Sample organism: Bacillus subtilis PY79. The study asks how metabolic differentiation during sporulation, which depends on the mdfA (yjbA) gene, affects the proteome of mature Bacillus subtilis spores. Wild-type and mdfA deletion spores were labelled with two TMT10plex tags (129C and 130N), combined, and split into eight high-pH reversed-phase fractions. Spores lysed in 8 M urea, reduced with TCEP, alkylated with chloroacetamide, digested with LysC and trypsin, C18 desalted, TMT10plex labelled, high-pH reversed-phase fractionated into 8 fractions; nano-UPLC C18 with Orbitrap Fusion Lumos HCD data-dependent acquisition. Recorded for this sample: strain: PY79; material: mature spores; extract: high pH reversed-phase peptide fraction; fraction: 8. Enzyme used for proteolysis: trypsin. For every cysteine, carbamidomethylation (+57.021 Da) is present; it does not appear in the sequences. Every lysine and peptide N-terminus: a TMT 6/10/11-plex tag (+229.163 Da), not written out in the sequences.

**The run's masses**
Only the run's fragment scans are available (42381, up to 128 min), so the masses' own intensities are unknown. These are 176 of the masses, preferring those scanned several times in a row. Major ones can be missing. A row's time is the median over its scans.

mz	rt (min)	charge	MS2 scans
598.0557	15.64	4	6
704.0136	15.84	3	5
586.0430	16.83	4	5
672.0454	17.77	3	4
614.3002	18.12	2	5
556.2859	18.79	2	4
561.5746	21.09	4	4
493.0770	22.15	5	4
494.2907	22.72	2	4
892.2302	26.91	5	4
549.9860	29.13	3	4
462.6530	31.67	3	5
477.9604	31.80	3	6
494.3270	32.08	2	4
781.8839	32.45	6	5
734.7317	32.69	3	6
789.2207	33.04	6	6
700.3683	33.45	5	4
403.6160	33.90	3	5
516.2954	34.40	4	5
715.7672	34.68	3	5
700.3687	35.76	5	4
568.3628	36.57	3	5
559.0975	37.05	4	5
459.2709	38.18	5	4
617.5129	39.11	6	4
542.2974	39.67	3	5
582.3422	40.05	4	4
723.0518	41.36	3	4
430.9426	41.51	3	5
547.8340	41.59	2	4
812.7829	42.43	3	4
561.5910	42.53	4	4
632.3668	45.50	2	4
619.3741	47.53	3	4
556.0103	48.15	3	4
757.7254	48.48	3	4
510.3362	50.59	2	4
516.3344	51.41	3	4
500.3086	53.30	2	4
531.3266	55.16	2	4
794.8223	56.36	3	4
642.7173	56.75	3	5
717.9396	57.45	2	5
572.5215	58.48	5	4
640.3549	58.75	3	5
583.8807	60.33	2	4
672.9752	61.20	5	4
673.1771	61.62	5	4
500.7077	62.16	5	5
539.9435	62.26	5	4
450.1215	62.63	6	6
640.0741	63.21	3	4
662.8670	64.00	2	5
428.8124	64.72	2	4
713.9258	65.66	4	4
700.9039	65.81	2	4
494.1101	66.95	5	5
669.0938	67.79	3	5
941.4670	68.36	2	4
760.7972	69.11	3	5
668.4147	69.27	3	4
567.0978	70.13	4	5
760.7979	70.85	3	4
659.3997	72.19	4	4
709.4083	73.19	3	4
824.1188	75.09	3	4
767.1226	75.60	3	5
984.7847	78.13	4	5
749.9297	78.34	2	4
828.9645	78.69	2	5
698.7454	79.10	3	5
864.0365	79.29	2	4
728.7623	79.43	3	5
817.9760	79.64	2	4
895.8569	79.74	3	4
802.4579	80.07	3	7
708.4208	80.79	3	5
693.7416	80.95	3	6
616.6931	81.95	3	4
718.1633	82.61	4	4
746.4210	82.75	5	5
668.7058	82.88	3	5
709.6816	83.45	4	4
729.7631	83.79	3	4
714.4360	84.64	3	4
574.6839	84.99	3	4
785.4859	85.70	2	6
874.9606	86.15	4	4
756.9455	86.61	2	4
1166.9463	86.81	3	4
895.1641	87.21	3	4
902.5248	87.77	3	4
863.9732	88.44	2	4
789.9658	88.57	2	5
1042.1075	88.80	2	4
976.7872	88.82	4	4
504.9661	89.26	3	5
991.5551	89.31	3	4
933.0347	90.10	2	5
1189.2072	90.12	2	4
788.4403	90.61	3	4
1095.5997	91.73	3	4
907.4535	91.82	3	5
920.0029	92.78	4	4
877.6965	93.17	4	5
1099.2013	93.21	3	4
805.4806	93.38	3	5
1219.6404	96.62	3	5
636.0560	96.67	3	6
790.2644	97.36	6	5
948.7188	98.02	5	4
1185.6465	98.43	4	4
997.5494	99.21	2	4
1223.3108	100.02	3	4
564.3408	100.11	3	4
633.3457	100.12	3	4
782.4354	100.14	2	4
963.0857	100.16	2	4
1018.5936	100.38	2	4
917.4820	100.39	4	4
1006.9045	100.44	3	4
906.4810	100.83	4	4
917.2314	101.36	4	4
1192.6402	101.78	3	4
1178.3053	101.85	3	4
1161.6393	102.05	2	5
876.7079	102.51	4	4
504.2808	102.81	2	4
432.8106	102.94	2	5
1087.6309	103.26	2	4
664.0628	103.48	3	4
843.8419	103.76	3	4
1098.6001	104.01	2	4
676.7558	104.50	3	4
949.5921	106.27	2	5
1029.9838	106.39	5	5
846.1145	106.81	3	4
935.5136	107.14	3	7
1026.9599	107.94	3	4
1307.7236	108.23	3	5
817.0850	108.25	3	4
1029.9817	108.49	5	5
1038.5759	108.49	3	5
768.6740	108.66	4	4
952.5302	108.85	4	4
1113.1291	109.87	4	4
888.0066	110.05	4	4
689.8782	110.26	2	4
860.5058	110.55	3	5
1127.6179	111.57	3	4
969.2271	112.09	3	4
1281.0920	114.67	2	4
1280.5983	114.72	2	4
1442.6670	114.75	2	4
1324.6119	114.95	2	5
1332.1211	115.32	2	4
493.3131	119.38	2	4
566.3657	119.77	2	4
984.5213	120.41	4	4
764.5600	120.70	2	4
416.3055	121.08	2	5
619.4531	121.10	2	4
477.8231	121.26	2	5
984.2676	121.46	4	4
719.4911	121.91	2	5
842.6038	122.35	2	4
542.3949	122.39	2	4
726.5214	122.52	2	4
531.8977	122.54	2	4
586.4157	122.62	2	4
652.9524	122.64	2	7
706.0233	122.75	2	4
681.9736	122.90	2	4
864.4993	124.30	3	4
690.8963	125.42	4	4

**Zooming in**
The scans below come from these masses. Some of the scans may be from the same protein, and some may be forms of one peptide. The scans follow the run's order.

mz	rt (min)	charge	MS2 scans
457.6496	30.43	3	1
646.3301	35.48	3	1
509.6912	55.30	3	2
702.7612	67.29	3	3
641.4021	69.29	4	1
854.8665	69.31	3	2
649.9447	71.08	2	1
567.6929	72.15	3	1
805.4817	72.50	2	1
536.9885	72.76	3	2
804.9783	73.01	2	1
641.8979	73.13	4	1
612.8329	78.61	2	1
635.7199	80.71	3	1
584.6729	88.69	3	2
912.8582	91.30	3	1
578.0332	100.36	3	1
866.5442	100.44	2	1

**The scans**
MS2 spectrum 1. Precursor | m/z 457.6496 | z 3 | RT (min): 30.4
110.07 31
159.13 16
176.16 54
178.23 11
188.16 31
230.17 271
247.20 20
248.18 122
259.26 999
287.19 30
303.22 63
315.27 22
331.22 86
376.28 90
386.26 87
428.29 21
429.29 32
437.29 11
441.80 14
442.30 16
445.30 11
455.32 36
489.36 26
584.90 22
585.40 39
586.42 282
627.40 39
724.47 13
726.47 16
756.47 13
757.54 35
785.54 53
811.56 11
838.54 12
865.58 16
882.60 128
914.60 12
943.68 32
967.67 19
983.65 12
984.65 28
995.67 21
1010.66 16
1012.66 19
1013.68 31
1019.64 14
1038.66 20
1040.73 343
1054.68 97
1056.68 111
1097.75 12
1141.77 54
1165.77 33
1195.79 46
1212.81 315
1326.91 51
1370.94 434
Annotated peaks: cleaved tag = 230.17 | y1 = 376.28 | b2 = 386.26 | b6^2+ = 441.80 | y2 = 489.36 | b5 = 811.56 | b6 = 882.60 | a7 = 967.67 | b7 = 995.67 | precursor = 1370.94
Leading candidate: VGRRLAIK, weak

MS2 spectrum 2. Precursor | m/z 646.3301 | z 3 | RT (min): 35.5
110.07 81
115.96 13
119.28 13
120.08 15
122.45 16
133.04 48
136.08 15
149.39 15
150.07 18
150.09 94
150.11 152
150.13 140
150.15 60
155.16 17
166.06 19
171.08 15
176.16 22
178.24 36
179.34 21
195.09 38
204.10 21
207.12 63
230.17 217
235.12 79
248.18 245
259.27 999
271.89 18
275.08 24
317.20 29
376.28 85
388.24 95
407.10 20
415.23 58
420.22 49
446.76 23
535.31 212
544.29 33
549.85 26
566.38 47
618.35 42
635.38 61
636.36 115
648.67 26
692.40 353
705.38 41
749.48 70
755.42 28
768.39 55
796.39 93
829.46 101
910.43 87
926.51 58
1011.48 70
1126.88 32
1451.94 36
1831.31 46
Annotated peaks: imm. H = 110.07 | imm. F = 120.08 | imm. C(cam) = 133.04 | cleaved tag = 230.17 | b1 = 317.20 | y1 = 376.28 | b2 = 388.24 | y5^2+ = 415.23 | b3 = 535.31 | b4-18 = 618.35 | y3 = 635.38 | b4 = 636.36 | y4 = 692.40 | a5 = 768.39 | b5 = 796.39 | y5 = 829.46 | b6 = 910.43 | y6 = 926.51 | b7 = 1011.48
Leading candidate: SAFTCNTPHGVCK, very strong

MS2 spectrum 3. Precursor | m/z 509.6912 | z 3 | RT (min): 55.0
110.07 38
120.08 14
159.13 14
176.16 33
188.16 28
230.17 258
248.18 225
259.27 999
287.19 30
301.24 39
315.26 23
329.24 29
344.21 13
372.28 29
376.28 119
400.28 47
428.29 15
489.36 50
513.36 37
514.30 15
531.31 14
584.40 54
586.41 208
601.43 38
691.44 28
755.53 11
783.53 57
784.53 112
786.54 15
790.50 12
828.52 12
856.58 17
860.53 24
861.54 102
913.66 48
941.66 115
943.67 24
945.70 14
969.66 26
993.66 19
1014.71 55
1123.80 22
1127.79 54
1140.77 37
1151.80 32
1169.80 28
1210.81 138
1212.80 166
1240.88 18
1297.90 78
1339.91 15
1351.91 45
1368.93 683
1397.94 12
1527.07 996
Annotated peaks: cleaved tag = 230.17 | b1 = 287.19 | a2 = 372.28 | y1 = 376.28 | b2 = 400.28 | y2 = 489.36 | b3 = 513.36 | b4 = 584.40 | y3 = 586.41 | a5 = 913.66 | b5 = 941.66 | y4 = 943.67 | y5 = 1014.71 | a7 = 1123.80 | y6 = 1127.79 | b7 = 1151.80 | y7 = 1240.88 | precursor = 1527.07
Leading candidate: GILAKPLK, very strong

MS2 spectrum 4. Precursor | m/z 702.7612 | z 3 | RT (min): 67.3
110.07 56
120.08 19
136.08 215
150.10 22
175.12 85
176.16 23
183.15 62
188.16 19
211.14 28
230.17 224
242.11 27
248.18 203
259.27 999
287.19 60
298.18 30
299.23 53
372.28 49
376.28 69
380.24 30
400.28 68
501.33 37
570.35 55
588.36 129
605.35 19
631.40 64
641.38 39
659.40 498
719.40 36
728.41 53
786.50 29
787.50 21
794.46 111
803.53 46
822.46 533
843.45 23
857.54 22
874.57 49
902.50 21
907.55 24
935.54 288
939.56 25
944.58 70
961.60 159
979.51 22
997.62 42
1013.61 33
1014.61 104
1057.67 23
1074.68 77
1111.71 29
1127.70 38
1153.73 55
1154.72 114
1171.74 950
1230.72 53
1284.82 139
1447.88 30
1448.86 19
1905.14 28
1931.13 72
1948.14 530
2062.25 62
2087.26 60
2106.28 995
Annotated peaks: imm. Y = 136.08 | y1 = 175.12 | int(LP-28) = 183.15 | int(LP) = 211.14 | cleaved tag = 230.17 | b1 = 287.19 | int(PLS) = 298.18 | a2 = 372.28 | b2 = 400.28 | b3 = 501.33 | b4-18 = 570.35 | b4 = 588.36 | a5 = 631.40 | b5-18 = 641.38 | b5 = 659.40 | y5-17 = 786.50 | a6 = 794.46 | y5 = 803.53 | b6 = 822.46 | y6-17 = 857.54 | y6 = 874.57 | a7 = 907.55 | b7 = 935.54 | y7-17 = 944.58 | y7 = 961.60 | y8-17 = 1057.67 | y8 = 1074.68 | y9-18 = 1153.73 | y9-17 = 1154.72 | y9 = 1171.74 | y10 = 1284.82 | y11 = 1447.88 | precursor = 2106.28
Leading candidate: GITSAYLPLSATAVKR, very strong

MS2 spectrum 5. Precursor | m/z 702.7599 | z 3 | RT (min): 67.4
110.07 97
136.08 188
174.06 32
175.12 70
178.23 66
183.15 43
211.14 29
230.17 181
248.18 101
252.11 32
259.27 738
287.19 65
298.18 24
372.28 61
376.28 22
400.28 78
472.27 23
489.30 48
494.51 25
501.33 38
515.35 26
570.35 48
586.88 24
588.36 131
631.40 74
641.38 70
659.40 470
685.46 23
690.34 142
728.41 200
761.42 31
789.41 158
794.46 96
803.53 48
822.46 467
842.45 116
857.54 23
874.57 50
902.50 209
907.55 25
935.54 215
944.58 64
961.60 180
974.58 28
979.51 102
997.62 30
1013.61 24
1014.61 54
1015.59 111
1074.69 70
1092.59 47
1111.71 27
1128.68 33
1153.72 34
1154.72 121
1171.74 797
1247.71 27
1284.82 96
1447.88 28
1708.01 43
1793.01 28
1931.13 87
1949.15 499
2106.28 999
The same precursor as scan 4 and at about the same time. The peaks in common include scan 4's y1, y5, y6, y7, y8, y9, y10 and y11.
Annotated peaks: imm. Y = 136.08 | y1 = 175.12 | int(LP-28) = 183.15 | int(LP) = 211.14 | cleaved tag = 230.17 | b1 = 287.19 | int(PLS) = 298.18 | a2 = 372.28 | b2 = 400.28 | b3 = 501.33 | y2-17 = 515.35 | b4-18 = 570.35 | b4 = 588.36 | a5 = 631.40 | b5-18 = 641.38 | b5 = 659.40 | y4-17 = 685.46 | a6 = 794.46 | y5 = 803.53 | b6 = 822.46 | y6-17 = 857.54 | y6 = 874.57 | a7 = 907.55 | b7 = 935.54 | y7-17 = 944.58 | y7 = 961.60 | y8 = 1074.69 | y9-18 = 1153.72 | y9-17 = 1154.72 | y9 = 1171.74 | y10 = 1284.82 | y11 = 1447.88 | precursor = 2106.28
Leading candidate: GITSAYLPLSATAVKR, very strong

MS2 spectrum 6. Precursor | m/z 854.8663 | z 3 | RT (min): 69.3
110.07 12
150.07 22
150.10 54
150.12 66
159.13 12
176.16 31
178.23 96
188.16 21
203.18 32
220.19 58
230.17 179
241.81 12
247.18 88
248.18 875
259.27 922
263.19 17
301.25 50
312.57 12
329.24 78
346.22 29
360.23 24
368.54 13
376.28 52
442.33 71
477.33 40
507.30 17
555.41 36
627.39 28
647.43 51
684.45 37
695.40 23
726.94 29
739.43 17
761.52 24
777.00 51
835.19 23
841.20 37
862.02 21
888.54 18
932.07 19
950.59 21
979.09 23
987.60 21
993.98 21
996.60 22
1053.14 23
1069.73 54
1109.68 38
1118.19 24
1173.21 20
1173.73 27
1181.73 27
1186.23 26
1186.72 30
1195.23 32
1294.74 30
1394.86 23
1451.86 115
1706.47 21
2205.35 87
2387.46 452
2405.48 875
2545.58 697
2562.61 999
Annotated peaks: cleaved tag = 230.17 | a1 = 301.25 | b1 = 329.24 | y1 = 376.28 | b2 = 442.33 | y2 = 477.33 | b3 = 555.41 | y4 = 647.43 | b4 = 684.45 | y8 = 1069.73 | precursor = 2562.61
Leading candidate: VLLEGNRPATGRPVLLGITK, strong

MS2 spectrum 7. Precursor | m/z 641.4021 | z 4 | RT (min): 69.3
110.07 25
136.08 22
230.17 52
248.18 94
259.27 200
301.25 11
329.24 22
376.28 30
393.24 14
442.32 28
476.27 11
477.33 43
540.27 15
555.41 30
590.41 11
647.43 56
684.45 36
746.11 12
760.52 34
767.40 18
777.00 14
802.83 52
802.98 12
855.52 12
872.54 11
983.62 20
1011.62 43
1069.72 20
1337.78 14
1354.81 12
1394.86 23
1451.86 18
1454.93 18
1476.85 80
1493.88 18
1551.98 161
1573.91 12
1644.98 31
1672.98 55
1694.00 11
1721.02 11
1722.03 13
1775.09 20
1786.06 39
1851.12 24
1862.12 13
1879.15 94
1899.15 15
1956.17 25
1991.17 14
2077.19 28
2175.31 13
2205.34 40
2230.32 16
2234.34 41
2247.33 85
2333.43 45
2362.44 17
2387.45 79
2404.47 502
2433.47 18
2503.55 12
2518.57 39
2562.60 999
Same neutral mass as scan 6, in a different charge state and at about the same time. The peaks in common include scan 6's b1, b2, b3, b4, y1, y2, y4 and y8.
Annotated peaks: cleaved tag = 230.17 | a1 = 301.25 | b1 = 329.24 | y1 = 376.28 | b2 = 442.32 | y2 = 477.33 | b3 = 555.41 | y3 = 590.41 | y4 = 647.43 | b4 = 684.45 | y5 = 760.52 | b6 = 855.52 | a7 = 983.62 | b7 = 1011.62 | y8 = 1069.72 | b11 = 1337.78 | y12 = 1454.93 | b12-17 = 1476.85 | b12 = 1493.88 | y13 = 1551.98 | b13-17 = 1573.91 | b14-17 = 1672.98 | b15-17 = 1786.06 | y16-17 = 1862.12 | y16 = 1879.15 | b16-17 = 1899.15 | b17-17 = 1956.17 | y17-17 = 1991.17 | precursor = 2562.60
Leading candidate: VLLEGNRPATGRPVLLGITK, very strong

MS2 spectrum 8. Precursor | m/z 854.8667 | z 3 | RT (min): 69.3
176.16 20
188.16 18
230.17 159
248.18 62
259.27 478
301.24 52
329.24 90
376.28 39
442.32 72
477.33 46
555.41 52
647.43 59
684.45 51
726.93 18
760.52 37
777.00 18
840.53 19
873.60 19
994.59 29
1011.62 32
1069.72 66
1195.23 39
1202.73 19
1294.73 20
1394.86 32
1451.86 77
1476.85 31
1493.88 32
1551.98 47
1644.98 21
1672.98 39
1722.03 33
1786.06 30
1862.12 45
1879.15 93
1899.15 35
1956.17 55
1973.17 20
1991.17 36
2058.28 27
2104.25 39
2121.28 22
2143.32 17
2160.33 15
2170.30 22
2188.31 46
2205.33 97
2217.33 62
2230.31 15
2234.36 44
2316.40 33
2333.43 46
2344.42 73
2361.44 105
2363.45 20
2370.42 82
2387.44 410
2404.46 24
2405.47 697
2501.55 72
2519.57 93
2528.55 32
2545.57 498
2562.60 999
The same neutral mass as scan 7, at another charge and at about the same time. The peaks in common include scan 7's b12, y1, y2, y4, y5, y8, y13 and y16.
Annotated peaks: cleaved tag = 230.17 | a1 = 301.24 | b1 = 329.24 | y1 = 376.28 | b2 = 442.32 | y2 = 477.33 | b3 = 555.41 | y4 = 647.43 | b4 = 684.45 | y5 = 760.52 | y6 = 873.60 | b7-17 = 994.59 | b7 = 1011.62 | y8 = 1069.72 | b12-17 = 1476.85 | b12 = 1493.88 | y13 = 1551.98 | b14-17 = 1672.98 | b15-17 = 1786.06 | y16-17 = 1862.12 | y16 = 1879.15 | b16-17 = 1899.15 | b17-17 = 1956.17 | y17-17 = 1991.17 | y18-17 = 2104.25 | y18 = 2121.28 | b19-17 = 2170.30 | y19-17 = 2217.33 | y19 = 2234.36 | precursor = 2562.60
Leading candidate: VLLEGNRPATGRPVLLGITK, very strong

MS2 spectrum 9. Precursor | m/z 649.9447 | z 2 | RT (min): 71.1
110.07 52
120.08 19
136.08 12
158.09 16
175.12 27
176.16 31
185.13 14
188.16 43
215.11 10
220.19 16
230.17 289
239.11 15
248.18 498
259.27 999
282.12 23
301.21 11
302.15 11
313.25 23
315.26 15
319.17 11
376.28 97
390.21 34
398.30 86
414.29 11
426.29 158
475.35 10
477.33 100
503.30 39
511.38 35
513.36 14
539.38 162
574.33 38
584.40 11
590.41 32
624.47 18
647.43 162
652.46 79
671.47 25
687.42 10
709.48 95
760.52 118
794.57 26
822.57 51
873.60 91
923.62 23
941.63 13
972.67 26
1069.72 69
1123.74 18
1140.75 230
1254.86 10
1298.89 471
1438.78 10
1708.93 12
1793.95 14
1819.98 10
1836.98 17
Relative to scan 6, the neutral mass is about 1263.70 Da lighter. Shared peaks include scan 6's y1, y2 and y4.
Annotated peaks: cleaved tag = 230.17 | y1 = 376.28 | a2 = 398.30 | b2 = 426.29 | y2 = 477.33 | a3 = 511.38 | b3 = 539.38 | y3 = 590.41 | a4 = 624.47 | y4 = 647.43 | b4 = 652.46 | b5 = 709.48 | y5 = 760.52 | a6 = 794.57 | b6 = 822.57 | y6 = 873.60 | b7 = 923.62 | y7 = 972.67 | precursor = 1298.89
Leading candidate: PVLLGITK, very strong

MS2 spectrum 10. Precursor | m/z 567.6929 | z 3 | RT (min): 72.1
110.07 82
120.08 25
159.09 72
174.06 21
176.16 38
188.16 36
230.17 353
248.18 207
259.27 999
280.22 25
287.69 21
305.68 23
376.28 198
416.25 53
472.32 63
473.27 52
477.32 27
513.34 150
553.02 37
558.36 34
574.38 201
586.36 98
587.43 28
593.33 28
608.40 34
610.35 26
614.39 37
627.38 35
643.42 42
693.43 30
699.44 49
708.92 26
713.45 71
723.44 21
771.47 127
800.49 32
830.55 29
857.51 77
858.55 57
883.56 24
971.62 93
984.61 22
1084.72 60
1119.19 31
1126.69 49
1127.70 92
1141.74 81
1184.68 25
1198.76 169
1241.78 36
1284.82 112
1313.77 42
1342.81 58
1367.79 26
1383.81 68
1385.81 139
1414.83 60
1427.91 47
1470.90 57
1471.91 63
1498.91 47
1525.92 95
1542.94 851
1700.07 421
Annotated peaks: imm. W = 159.09 | cleaved tag = 230.17 | y3^2+ = 287.69 | y1 = 376.28 | b1 = 416.25 | b2 = 473.27 | y2 = 477.32 | a3 = 558.36 | y3 = 574.38 | b3 = 586.36 | b4 = 699.44 | y4-17 = 713.45 | b5 = 800.49 | b6 = 857.51 | y6-17 = 883.56 | y7-17 = 984.61 | b8 = 1126.69 | b8 iso1 = 1127.70 | y10 = 1284.82 | precursor = 1700.07
Leading candidate: WGILTGIRPTK at M+1, very strong

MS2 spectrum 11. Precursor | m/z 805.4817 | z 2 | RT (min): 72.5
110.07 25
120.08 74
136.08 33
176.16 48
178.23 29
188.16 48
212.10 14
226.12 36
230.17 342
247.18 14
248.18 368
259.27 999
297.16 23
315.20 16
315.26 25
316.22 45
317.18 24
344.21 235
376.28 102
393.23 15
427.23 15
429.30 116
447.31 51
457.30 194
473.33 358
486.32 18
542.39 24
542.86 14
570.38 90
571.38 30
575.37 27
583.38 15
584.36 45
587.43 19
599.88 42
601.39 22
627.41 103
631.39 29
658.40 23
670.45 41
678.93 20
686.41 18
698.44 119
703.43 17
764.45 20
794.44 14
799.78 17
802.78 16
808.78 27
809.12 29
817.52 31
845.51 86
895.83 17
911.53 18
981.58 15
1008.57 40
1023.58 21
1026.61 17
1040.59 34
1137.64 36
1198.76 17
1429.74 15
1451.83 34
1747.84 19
Annotated peaks: imm. F = 120.08 | imm. Y = 136.08 | cleaved tag = 230.17 | a1 = 316.22 | b1 = 344.21 | y1 = 376.28 | a2 = 429.30 | b2 = 457.30 | y2 = 473.33 | a3 = 542.39 | b3 = 570.38 | y3-18 = 583.38 | y3-17 = 584.36 | y3 = 601.39 | b4 = 627.41 | a5 = 670.45 | b5 = 698.44 | y4 = 764.45 | a6 = 817.52 | b6 = 845.51 | y5 = 911.53 | b7 = 1008.57
Leading candidate: NLIGAFYQPK at M+1, very strong

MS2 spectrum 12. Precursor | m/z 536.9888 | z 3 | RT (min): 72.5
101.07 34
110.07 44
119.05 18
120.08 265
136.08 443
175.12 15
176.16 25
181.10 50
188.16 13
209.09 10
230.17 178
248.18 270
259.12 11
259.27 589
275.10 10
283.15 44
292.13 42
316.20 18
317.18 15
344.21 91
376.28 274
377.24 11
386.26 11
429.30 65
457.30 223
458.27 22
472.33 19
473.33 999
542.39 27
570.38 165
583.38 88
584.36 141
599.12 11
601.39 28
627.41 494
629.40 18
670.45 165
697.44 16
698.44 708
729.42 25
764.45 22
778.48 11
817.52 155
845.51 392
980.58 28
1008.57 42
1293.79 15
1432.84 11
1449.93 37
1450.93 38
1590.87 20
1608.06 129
Annotated peaks: imm. Q = 101.07 | imm. F = 120.08 | imm. Y = 136.08 | cleaved tag = 230.17 | int(YQ) = 292.13 | b1 = 344.21 | y1 = 376.28 | a2 = 429.30 | b2 = 457.30 | y2 = 473.33 | a3 = 542.39 | b3 = 570.38 | y3-18 = 583.38 | y3-17 = 584.36 | y3 = 601.39 | b4 = 627.41 | a5 = 670.45 | b5 = 698.44 | y4 = 764.45 | a6 = 817.52 | b6 = 845.51 | a7 = 980.58 | b7 = 1008.57
Leading candidate: NLIGAFYQPK, very strong

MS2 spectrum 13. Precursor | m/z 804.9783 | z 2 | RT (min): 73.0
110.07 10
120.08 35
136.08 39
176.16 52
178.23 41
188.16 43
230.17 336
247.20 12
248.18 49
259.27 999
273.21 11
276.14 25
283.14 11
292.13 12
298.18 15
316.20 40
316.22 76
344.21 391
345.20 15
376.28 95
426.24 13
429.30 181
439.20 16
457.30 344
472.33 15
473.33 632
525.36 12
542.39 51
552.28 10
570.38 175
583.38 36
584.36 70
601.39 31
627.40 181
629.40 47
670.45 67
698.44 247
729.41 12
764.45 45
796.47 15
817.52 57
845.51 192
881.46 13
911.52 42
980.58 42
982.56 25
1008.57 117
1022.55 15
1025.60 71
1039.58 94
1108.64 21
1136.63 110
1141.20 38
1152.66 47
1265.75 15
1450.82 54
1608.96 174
The same neutral mass as scan 12, in a different charge state and at about the same time. The peaks in common include that scan's b4, b5, b6, b7, y1, y2, y3 and y4.
Annotated peaks: imm. F = 120.08 | imm. Y = 136.08 | cleaved tag = 230.17 | int(GAF) = 276.14 | int(YQ) = 292.13 | a1 = 316.22 | b1 = 344.21 | y1 = 376.28 | a2 = 429.30 | int(FYQ) = 439.20 | b2 = 457.30 | y2 = 473.33 | a3 = 542.39 | b3 = 570.38 | y3-18 = 583.38 | y3-17 = 584.36 | y3 = 601.39 | b4 = 627.40 | a5 = 670.45 | b5 = 698.44 | y4 = 764.45 | precursor-17^2+ = 796.47 | a6 = 817.52 | b6 = 845.51 | y5 = 911.52 | a7 = 980.58 | y6 = 982.56 | b7 = 1008.57 | y7-17 = 1022.55 | y7 = 1039.58 | a8 = 1108.64 | b8 = 1136.63 | y8 = 1152.66 | y9 = 1265.75 | precursor = 1608.96
Leading candidate: NLIGAFYQPK, very strong

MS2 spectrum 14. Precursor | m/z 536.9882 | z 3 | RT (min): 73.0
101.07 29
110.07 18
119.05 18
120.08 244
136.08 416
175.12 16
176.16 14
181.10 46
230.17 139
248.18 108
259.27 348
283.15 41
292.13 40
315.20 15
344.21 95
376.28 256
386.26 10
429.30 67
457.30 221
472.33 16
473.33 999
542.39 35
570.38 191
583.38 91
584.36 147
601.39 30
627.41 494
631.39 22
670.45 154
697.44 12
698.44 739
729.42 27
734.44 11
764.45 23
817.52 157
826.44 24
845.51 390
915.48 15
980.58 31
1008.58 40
The same neutral mass as scan 13, in a different charge state and at about the same time. Shared peaks include scan 13's b4, b5, b6, b7, y1, y2, y3 and y4.
Annotated peaks: imm. Q = 101.07 | imm. F = 120.08 | imm. Y = 136.08 | cleaved tag = 230.17 | int(YQ) = 292.13 | b1 = 344.21 | y1 = 376.28 | a2 = 429.30 | b2 = 457.30 | y2 = 473.33 | a3 = 542.39 | b3 = 570.38 | y3-18 = 583.38 | y3-17 = 584.36 | y3 = 601.39 | b4 = 627.41 | a5 = 670.45 | b5 = 698.44 | y4 = 764.45 | a6 = 817.52 | b6 = 845.51 | a7 = 980.58 | b7 = 1008.58
Leading candidate: NLIGAFYQPK, very strong

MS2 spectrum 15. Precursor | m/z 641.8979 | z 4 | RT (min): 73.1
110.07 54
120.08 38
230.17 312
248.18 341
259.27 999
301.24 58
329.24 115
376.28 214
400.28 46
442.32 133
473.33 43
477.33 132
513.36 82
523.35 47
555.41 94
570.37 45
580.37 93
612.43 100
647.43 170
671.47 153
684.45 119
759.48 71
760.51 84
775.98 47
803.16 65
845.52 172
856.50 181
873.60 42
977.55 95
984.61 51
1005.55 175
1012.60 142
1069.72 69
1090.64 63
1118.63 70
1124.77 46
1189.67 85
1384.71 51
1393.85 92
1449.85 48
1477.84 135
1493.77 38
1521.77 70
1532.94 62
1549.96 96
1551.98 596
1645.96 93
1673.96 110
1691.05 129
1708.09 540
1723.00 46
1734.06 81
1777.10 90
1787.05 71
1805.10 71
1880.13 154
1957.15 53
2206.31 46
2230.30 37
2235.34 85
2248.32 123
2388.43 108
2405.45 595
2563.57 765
Annotated peaks: cleaved tag = 230.17 | a1 = 301.24 | b1 = 329.24 | y1 = 376.28 | b2 = 442.32 | y2 = 477.33 | b3 = 555.41 | y4 = 647.43 | b4 = 684.45 | y5 = 760.51 | b6 = 856.50 | y6 = 873.60 | a7 = 984.61 | b7 = 1012.60 | y8 = 1069.72 | b12-17 = 1477.84 | y13 = 1551.98 | b14-17 = 1673.96 | y14-17 = 1691.05 | y14 = 1708.09 | b15-17 = 1787.05 | y15-18 = 1805.10 | y16 = 1880.13 | b17-17 = 1957.15 | y19 = 2235.34 | precursor = 2563.57
Leading candidate: VLLEGN[Deamidated]RPATGRPVLLGITK at M+1, strong

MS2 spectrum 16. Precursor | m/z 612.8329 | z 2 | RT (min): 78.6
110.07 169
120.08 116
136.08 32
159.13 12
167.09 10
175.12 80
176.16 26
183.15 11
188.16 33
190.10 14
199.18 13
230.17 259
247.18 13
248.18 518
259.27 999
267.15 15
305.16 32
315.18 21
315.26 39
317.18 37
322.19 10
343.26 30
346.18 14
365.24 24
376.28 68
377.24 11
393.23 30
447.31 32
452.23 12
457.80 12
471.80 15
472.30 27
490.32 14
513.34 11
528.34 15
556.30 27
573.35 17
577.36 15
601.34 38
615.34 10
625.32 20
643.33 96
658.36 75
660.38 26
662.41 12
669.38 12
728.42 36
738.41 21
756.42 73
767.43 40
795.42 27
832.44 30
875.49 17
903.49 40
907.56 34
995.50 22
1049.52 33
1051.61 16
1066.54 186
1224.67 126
Annotated peaks: imm. F = 120.08 | imm. Y = 136.08 | y1 = 175.12 | cleaved tag = 230.17 | y2-17 = 305.16 | y2 = 322.19 | a1 = 365.24 | b1 = 393.23 | y3-17 = 452.23 | b2 = 556.30 | a3 = 615.34 | b3-18 = 625.32 | b3 = 643.33 | y5 = 669.38 | a4 = 728.42 | b4-18 = 738.41 | b4 = 756.42 | y6 = 832.44 | a5 = 875.49 | b5 = 903.49 | precursor = 1224.67
Leading candidate: YYSLFFR, very strong

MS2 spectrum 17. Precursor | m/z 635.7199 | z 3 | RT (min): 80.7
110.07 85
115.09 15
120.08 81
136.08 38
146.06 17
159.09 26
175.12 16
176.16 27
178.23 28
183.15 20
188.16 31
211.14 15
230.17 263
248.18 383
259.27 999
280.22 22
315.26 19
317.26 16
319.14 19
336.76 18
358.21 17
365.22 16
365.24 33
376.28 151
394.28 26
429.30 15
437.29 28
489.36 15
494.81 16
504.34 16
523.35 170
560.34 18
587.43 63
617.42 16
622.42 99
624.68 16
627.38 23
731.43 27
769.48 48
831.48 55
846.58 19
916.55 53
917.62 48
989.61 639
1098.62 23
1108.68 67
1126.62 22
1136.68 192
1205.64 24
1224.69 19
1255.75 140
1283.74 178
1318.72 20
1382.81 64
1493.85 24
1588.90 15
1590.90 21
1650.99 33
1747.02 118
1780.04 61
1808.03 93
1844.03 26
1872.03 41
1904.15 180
Annotated peaks: imm. F = 120.08 | cleaved tag = 230.17 | y1 = 376.28 | b3^2+ = 394.28 | y2 = 523.35 | b1 = 587.43 | y3 = 622.42 | y4 = 769.48 | y5 = 916.55 | b5 = 989.61 | a6 = 1108.68 | b6 = 1136.68 | y8 = 1205.64 | a7 = 1255.75 | b7 = 1283.74 | y9 = 1318.72 | b8 = 1382.81
Leading candidate: KLSSDFFVFK, very strong

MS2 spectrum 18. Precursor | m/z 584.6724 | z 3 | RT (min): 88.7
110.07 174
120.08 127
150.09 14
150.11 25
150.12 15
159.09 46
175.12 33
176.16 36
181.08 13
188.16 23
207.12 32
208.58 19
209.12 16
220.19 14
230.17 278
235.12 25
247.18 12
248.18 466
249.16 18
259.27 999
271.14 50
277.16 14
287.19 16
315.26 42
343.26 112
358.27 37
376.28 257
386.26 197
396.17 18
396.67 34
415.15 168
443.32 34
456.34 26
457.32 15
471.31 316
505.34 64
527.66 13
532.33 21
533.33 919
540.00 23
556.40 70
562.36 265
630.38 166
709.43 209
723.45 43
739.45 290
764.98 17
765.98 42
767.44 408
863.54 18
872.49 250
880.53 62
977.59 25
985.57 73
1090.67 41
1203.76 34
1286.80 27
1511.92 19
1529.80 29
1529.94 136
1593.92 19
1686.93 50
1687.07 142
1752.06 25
Annotated peaks: imm. H = 110.07 | imm. F = 120.08 | imm. W = 159.09 | int(PH-28) = 207.12 | cleaved tag = 230.17 | int(PH) = 235.12 | int(LY-28) = 249.16 | int(LY) = 277.16 | b1 = 287.19 | a2 = 358.27 | y1 = 376.28 | b2 = 386.26 | a3 = 505.34 | b3 = 533.33 | y2 = 562.36 | b4 = 630.38 | y3 = 709.43 | a5 = 739.45 | b5 = 767.44 | y4 = 872.49 | b6 = 880.53 | y5 = 985.57
Leading candidate: GVFPHLYFWK, very strong

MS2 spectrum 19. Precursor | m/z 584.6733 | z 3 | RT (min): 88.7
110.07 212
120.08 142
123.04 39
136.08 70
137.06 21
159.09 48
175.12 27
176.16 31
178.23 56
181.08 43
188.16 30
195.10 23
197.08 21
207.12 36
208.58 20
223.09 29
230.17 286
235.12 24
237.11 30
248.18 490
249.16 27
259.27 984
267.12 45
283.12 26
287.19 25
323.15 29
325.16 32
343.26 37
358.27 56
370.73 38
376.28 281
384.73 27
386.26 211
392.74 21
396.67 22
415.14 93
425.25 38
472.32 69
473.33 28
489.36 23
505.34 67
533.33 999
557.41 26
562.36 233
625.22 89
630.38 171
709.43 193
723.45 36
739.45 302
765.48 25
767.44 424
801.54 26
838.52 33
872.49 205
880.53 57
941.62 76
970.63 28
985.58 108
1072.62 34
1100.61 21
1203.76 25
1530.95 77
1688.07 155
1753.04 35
The same precursor as scan 18 and at about the same time. The peaks in common include scan 18's b4, b5, b6, y1, y2, y3, y4 and y5.
Annotated peaks: imm. H = 110.07 | imm. F = 120.08 | imm. Y = 136.08 | imm. W = 159.09 | int(PH-28) = 207.12 | cleaved tag = 230.17 | int(PH) = 235.12 | b1 = 287.19 | a2 = 358.27 | y1 = 376.28 | b2 = 386.26 | a3 = 505.34 | b3 = 533.33 | y2 = 562.36 | b4 = 630.38 | y3 = 709.43 | a5 = 739.45 | b5 = 767.44 | y4 = 872.49 | b6 = 880.53 | y5 = 985.58
Leading candidate: GVFPHLYFWK, very strong

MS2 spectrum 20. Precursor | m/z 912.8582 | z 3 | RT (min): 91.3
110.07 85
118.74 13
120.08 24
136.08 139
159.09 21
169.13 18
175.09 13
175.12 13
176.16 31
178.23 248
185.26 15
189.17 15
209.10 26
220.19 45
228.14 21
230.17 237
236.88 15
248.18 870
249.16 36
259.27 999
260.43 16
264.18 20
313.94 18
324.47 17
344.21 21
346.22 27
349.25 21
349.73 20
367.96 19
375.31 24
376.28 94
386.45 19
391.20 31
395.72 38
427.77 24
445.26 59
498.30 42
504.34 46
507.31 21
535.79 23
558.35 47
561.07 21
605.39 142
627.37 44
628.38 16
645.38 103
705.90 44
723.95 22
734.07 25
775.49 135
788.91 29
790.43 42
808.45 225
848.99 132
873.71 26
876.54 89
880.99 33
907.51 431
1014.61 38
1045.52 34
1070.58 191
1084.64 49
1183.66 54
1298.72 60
Annotated peaks: imm. H = 110.07 | imm. Y = 136.08 | cleaved tag = 230.17 | b1 = 344.21 | y1 = 376.28 | int(YLN) = 391.20 | b2 = 445.26 | y7-18^2+ = 498.30 | y2 = 504.34 | y7^2+ = 507.31 | b3 = 558.35 | y3 = 605.39 | b4-18 = 627.37 | b4 = 645.38 | y5 = 775.49 | b5-18 = 790.43 | b5 = 808.45 | y6 = 876.54 | b6 = 907.51 | b7 = 1070.58 | y8 = 1084.64 | b8 = 1183.66
Leading candidate: NTISYVYLNLLQAHTGITQK at M+1, very strong

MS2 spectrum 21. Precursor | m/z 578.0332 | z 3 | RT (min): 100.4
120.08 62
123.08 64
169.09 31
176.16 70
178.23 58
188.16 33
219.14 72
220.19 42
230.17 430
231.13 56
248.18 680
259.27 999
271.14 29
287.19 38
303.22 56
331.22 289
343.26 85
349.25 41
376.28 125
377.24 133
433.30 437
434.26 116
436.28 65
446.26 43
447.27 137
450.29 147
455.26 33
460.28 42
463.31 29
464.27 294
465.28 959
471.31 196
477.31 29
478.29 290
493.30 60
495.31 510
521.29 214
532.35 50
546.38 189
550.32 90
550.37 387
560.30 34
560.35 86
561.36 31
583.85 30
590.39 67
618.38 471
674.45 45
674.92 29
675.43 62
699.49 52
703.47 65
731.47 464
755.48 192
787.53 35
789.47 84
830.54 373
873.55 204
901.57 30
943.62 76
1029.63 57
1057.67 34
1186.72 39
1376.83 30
Annotated peaks: imm. F = 120.08 | cleaved tag = 230.17 | b1 = 343.26 | y1 = 376.28 | y2 = 433.30 | b2 = 471.31 | y3 = 546.38 | a3 = 590.39 | b3 = 618.38 | y4 = 675.43 | a4 = 703.47 | b4 = 731.47 | y5 = 789.47 | b5 = 830.54 | b6 = 943.62 | b7 = 1057.67
Leading candidate: IQFIVLNELGK, very strong
Probably mixed in: IFAILNQHPIIQP [z=3] - b3 = 561.36 | b4 = 674.45 | b5 = 787.53 | b6 = 901.57 | b7 = 1029.63 | b10 = 1376.83

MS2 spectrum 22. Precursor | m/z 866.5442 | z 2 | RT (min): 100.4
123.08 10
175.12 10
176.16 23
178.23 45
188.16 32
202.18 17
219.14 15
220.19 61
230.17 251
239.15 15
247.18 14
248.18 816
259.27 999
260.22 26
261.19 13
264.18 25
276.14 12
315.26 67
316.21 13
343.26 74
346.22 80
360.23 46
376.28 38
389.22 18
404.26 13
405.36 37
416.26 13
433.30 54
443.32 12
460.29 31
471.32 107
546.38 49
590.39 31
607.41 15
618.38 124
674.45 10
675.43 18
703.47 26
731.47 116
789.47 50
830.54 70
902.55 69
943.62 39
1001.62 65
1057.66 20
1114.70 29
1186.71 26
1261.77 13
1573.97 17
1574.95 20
Same neutral mass as scan 21, in a different charge state and at about the same time. The peaks in common include scan 21's b5, b6, b7, y1, y2, y3, y4 and y5.
Annotated peaks: cleaved tag = 230.17 | a1 = 315.26 | b1 = 343.26 | y1 = 376.28 | int(QFI) = 389.22 | y2 = 433.30 | a2 = 443.32 | b2 = 471.32 | y3 = 546.38 | a3 = 590.39 | b3 = 618.38 | y4 = 675.43 | a4 = 703.47 | b4 = 731.47 | y5 = 789.47 | b5 = 830.54 | y6 = 902.55 | b6 = 943.62 | y7 = 1001.62 | b7 = 1057.66 | y8 = 1114.70 | b8 = 1186.71 | y9 = 1261.77
Leading candidate: IQFIVLNELGK, very strong

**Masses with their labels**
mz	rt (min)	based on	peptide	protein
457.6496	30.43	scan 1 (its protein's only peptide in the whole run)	VGRRLAIK (only a guess)	Uncharacterized protein (A0A162TY69), if the peptide is right (rests on one peptide)
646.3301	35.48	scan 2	SAFTCNTPHGVCK	rpoC
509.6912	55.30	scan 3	GILAKPLK	rpoC
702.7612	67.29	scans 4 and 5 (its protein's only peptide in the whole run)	GITSAYLPLSATAVKR	yhxA (rests on one peptide)
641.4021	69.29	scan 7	VLLEGNRPATGRPVLLGITK	rpoC
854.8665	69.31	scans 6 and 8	VLLEGNRPATGRPVLLGITK	rpoC
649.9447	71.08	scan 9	PVLLGITK	rpoC
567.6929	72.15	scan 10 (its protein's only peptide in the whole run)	WGILTGIRPTK at M+1	hemZ (rests on one peptide)
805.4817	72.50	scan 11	NLIGAFYQPK at M+1	aroB
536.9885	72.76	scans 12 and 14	NLIGAFYQPK	aroB
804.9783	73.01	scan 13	NLIGAFYQPK	aroB
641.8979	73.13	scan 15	VLLEGN[Deamidated]RPATGRPVLLGITK at M+1	rpoC
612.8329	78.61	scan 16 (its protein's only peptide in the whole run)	YYSLFFR	rapH (rests on one peptide)
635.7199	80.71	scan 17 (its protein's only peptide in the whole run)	KLSSDFFVFK	hepS (rests on one peptide)
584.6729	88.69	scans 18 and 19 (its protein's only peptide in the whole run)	GVFPHLYFWK	yuiH (rests on one peptide)
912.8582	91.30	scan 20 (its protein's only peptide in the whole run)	NTISYVYLNLLQAHTGITQK at M+1	hemZ (rests on one peptide)
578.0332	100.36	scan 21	IQFIVLNELGK	aroB
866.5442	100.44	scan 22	IQFIVLNELGK	aroB

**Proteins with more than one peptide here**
- Scans 2, 3, 6, 7, 8, 9 and 15: 4 peptides of DNA-directed RNA polymerase subunit beta' (rpoC, P37871). These scans cover residues 823-830, 888-900 and 1106-1125 of its 1199 residues.
- Scans 10 and 20: 2 peptides of Oxygen-independent coproporphyrinogen-III oxidase-like protein HemZ (hemZ, Q796V8). These scans cover residues 87-117 of its 501 residues.
- Scans 11, 12, 13, 14, 21 and 22: 2 peptides of 3-dehydroquinate synthase (aroB, P31102). These scans cover residues 152-161 and 328-338 of its 362 residues.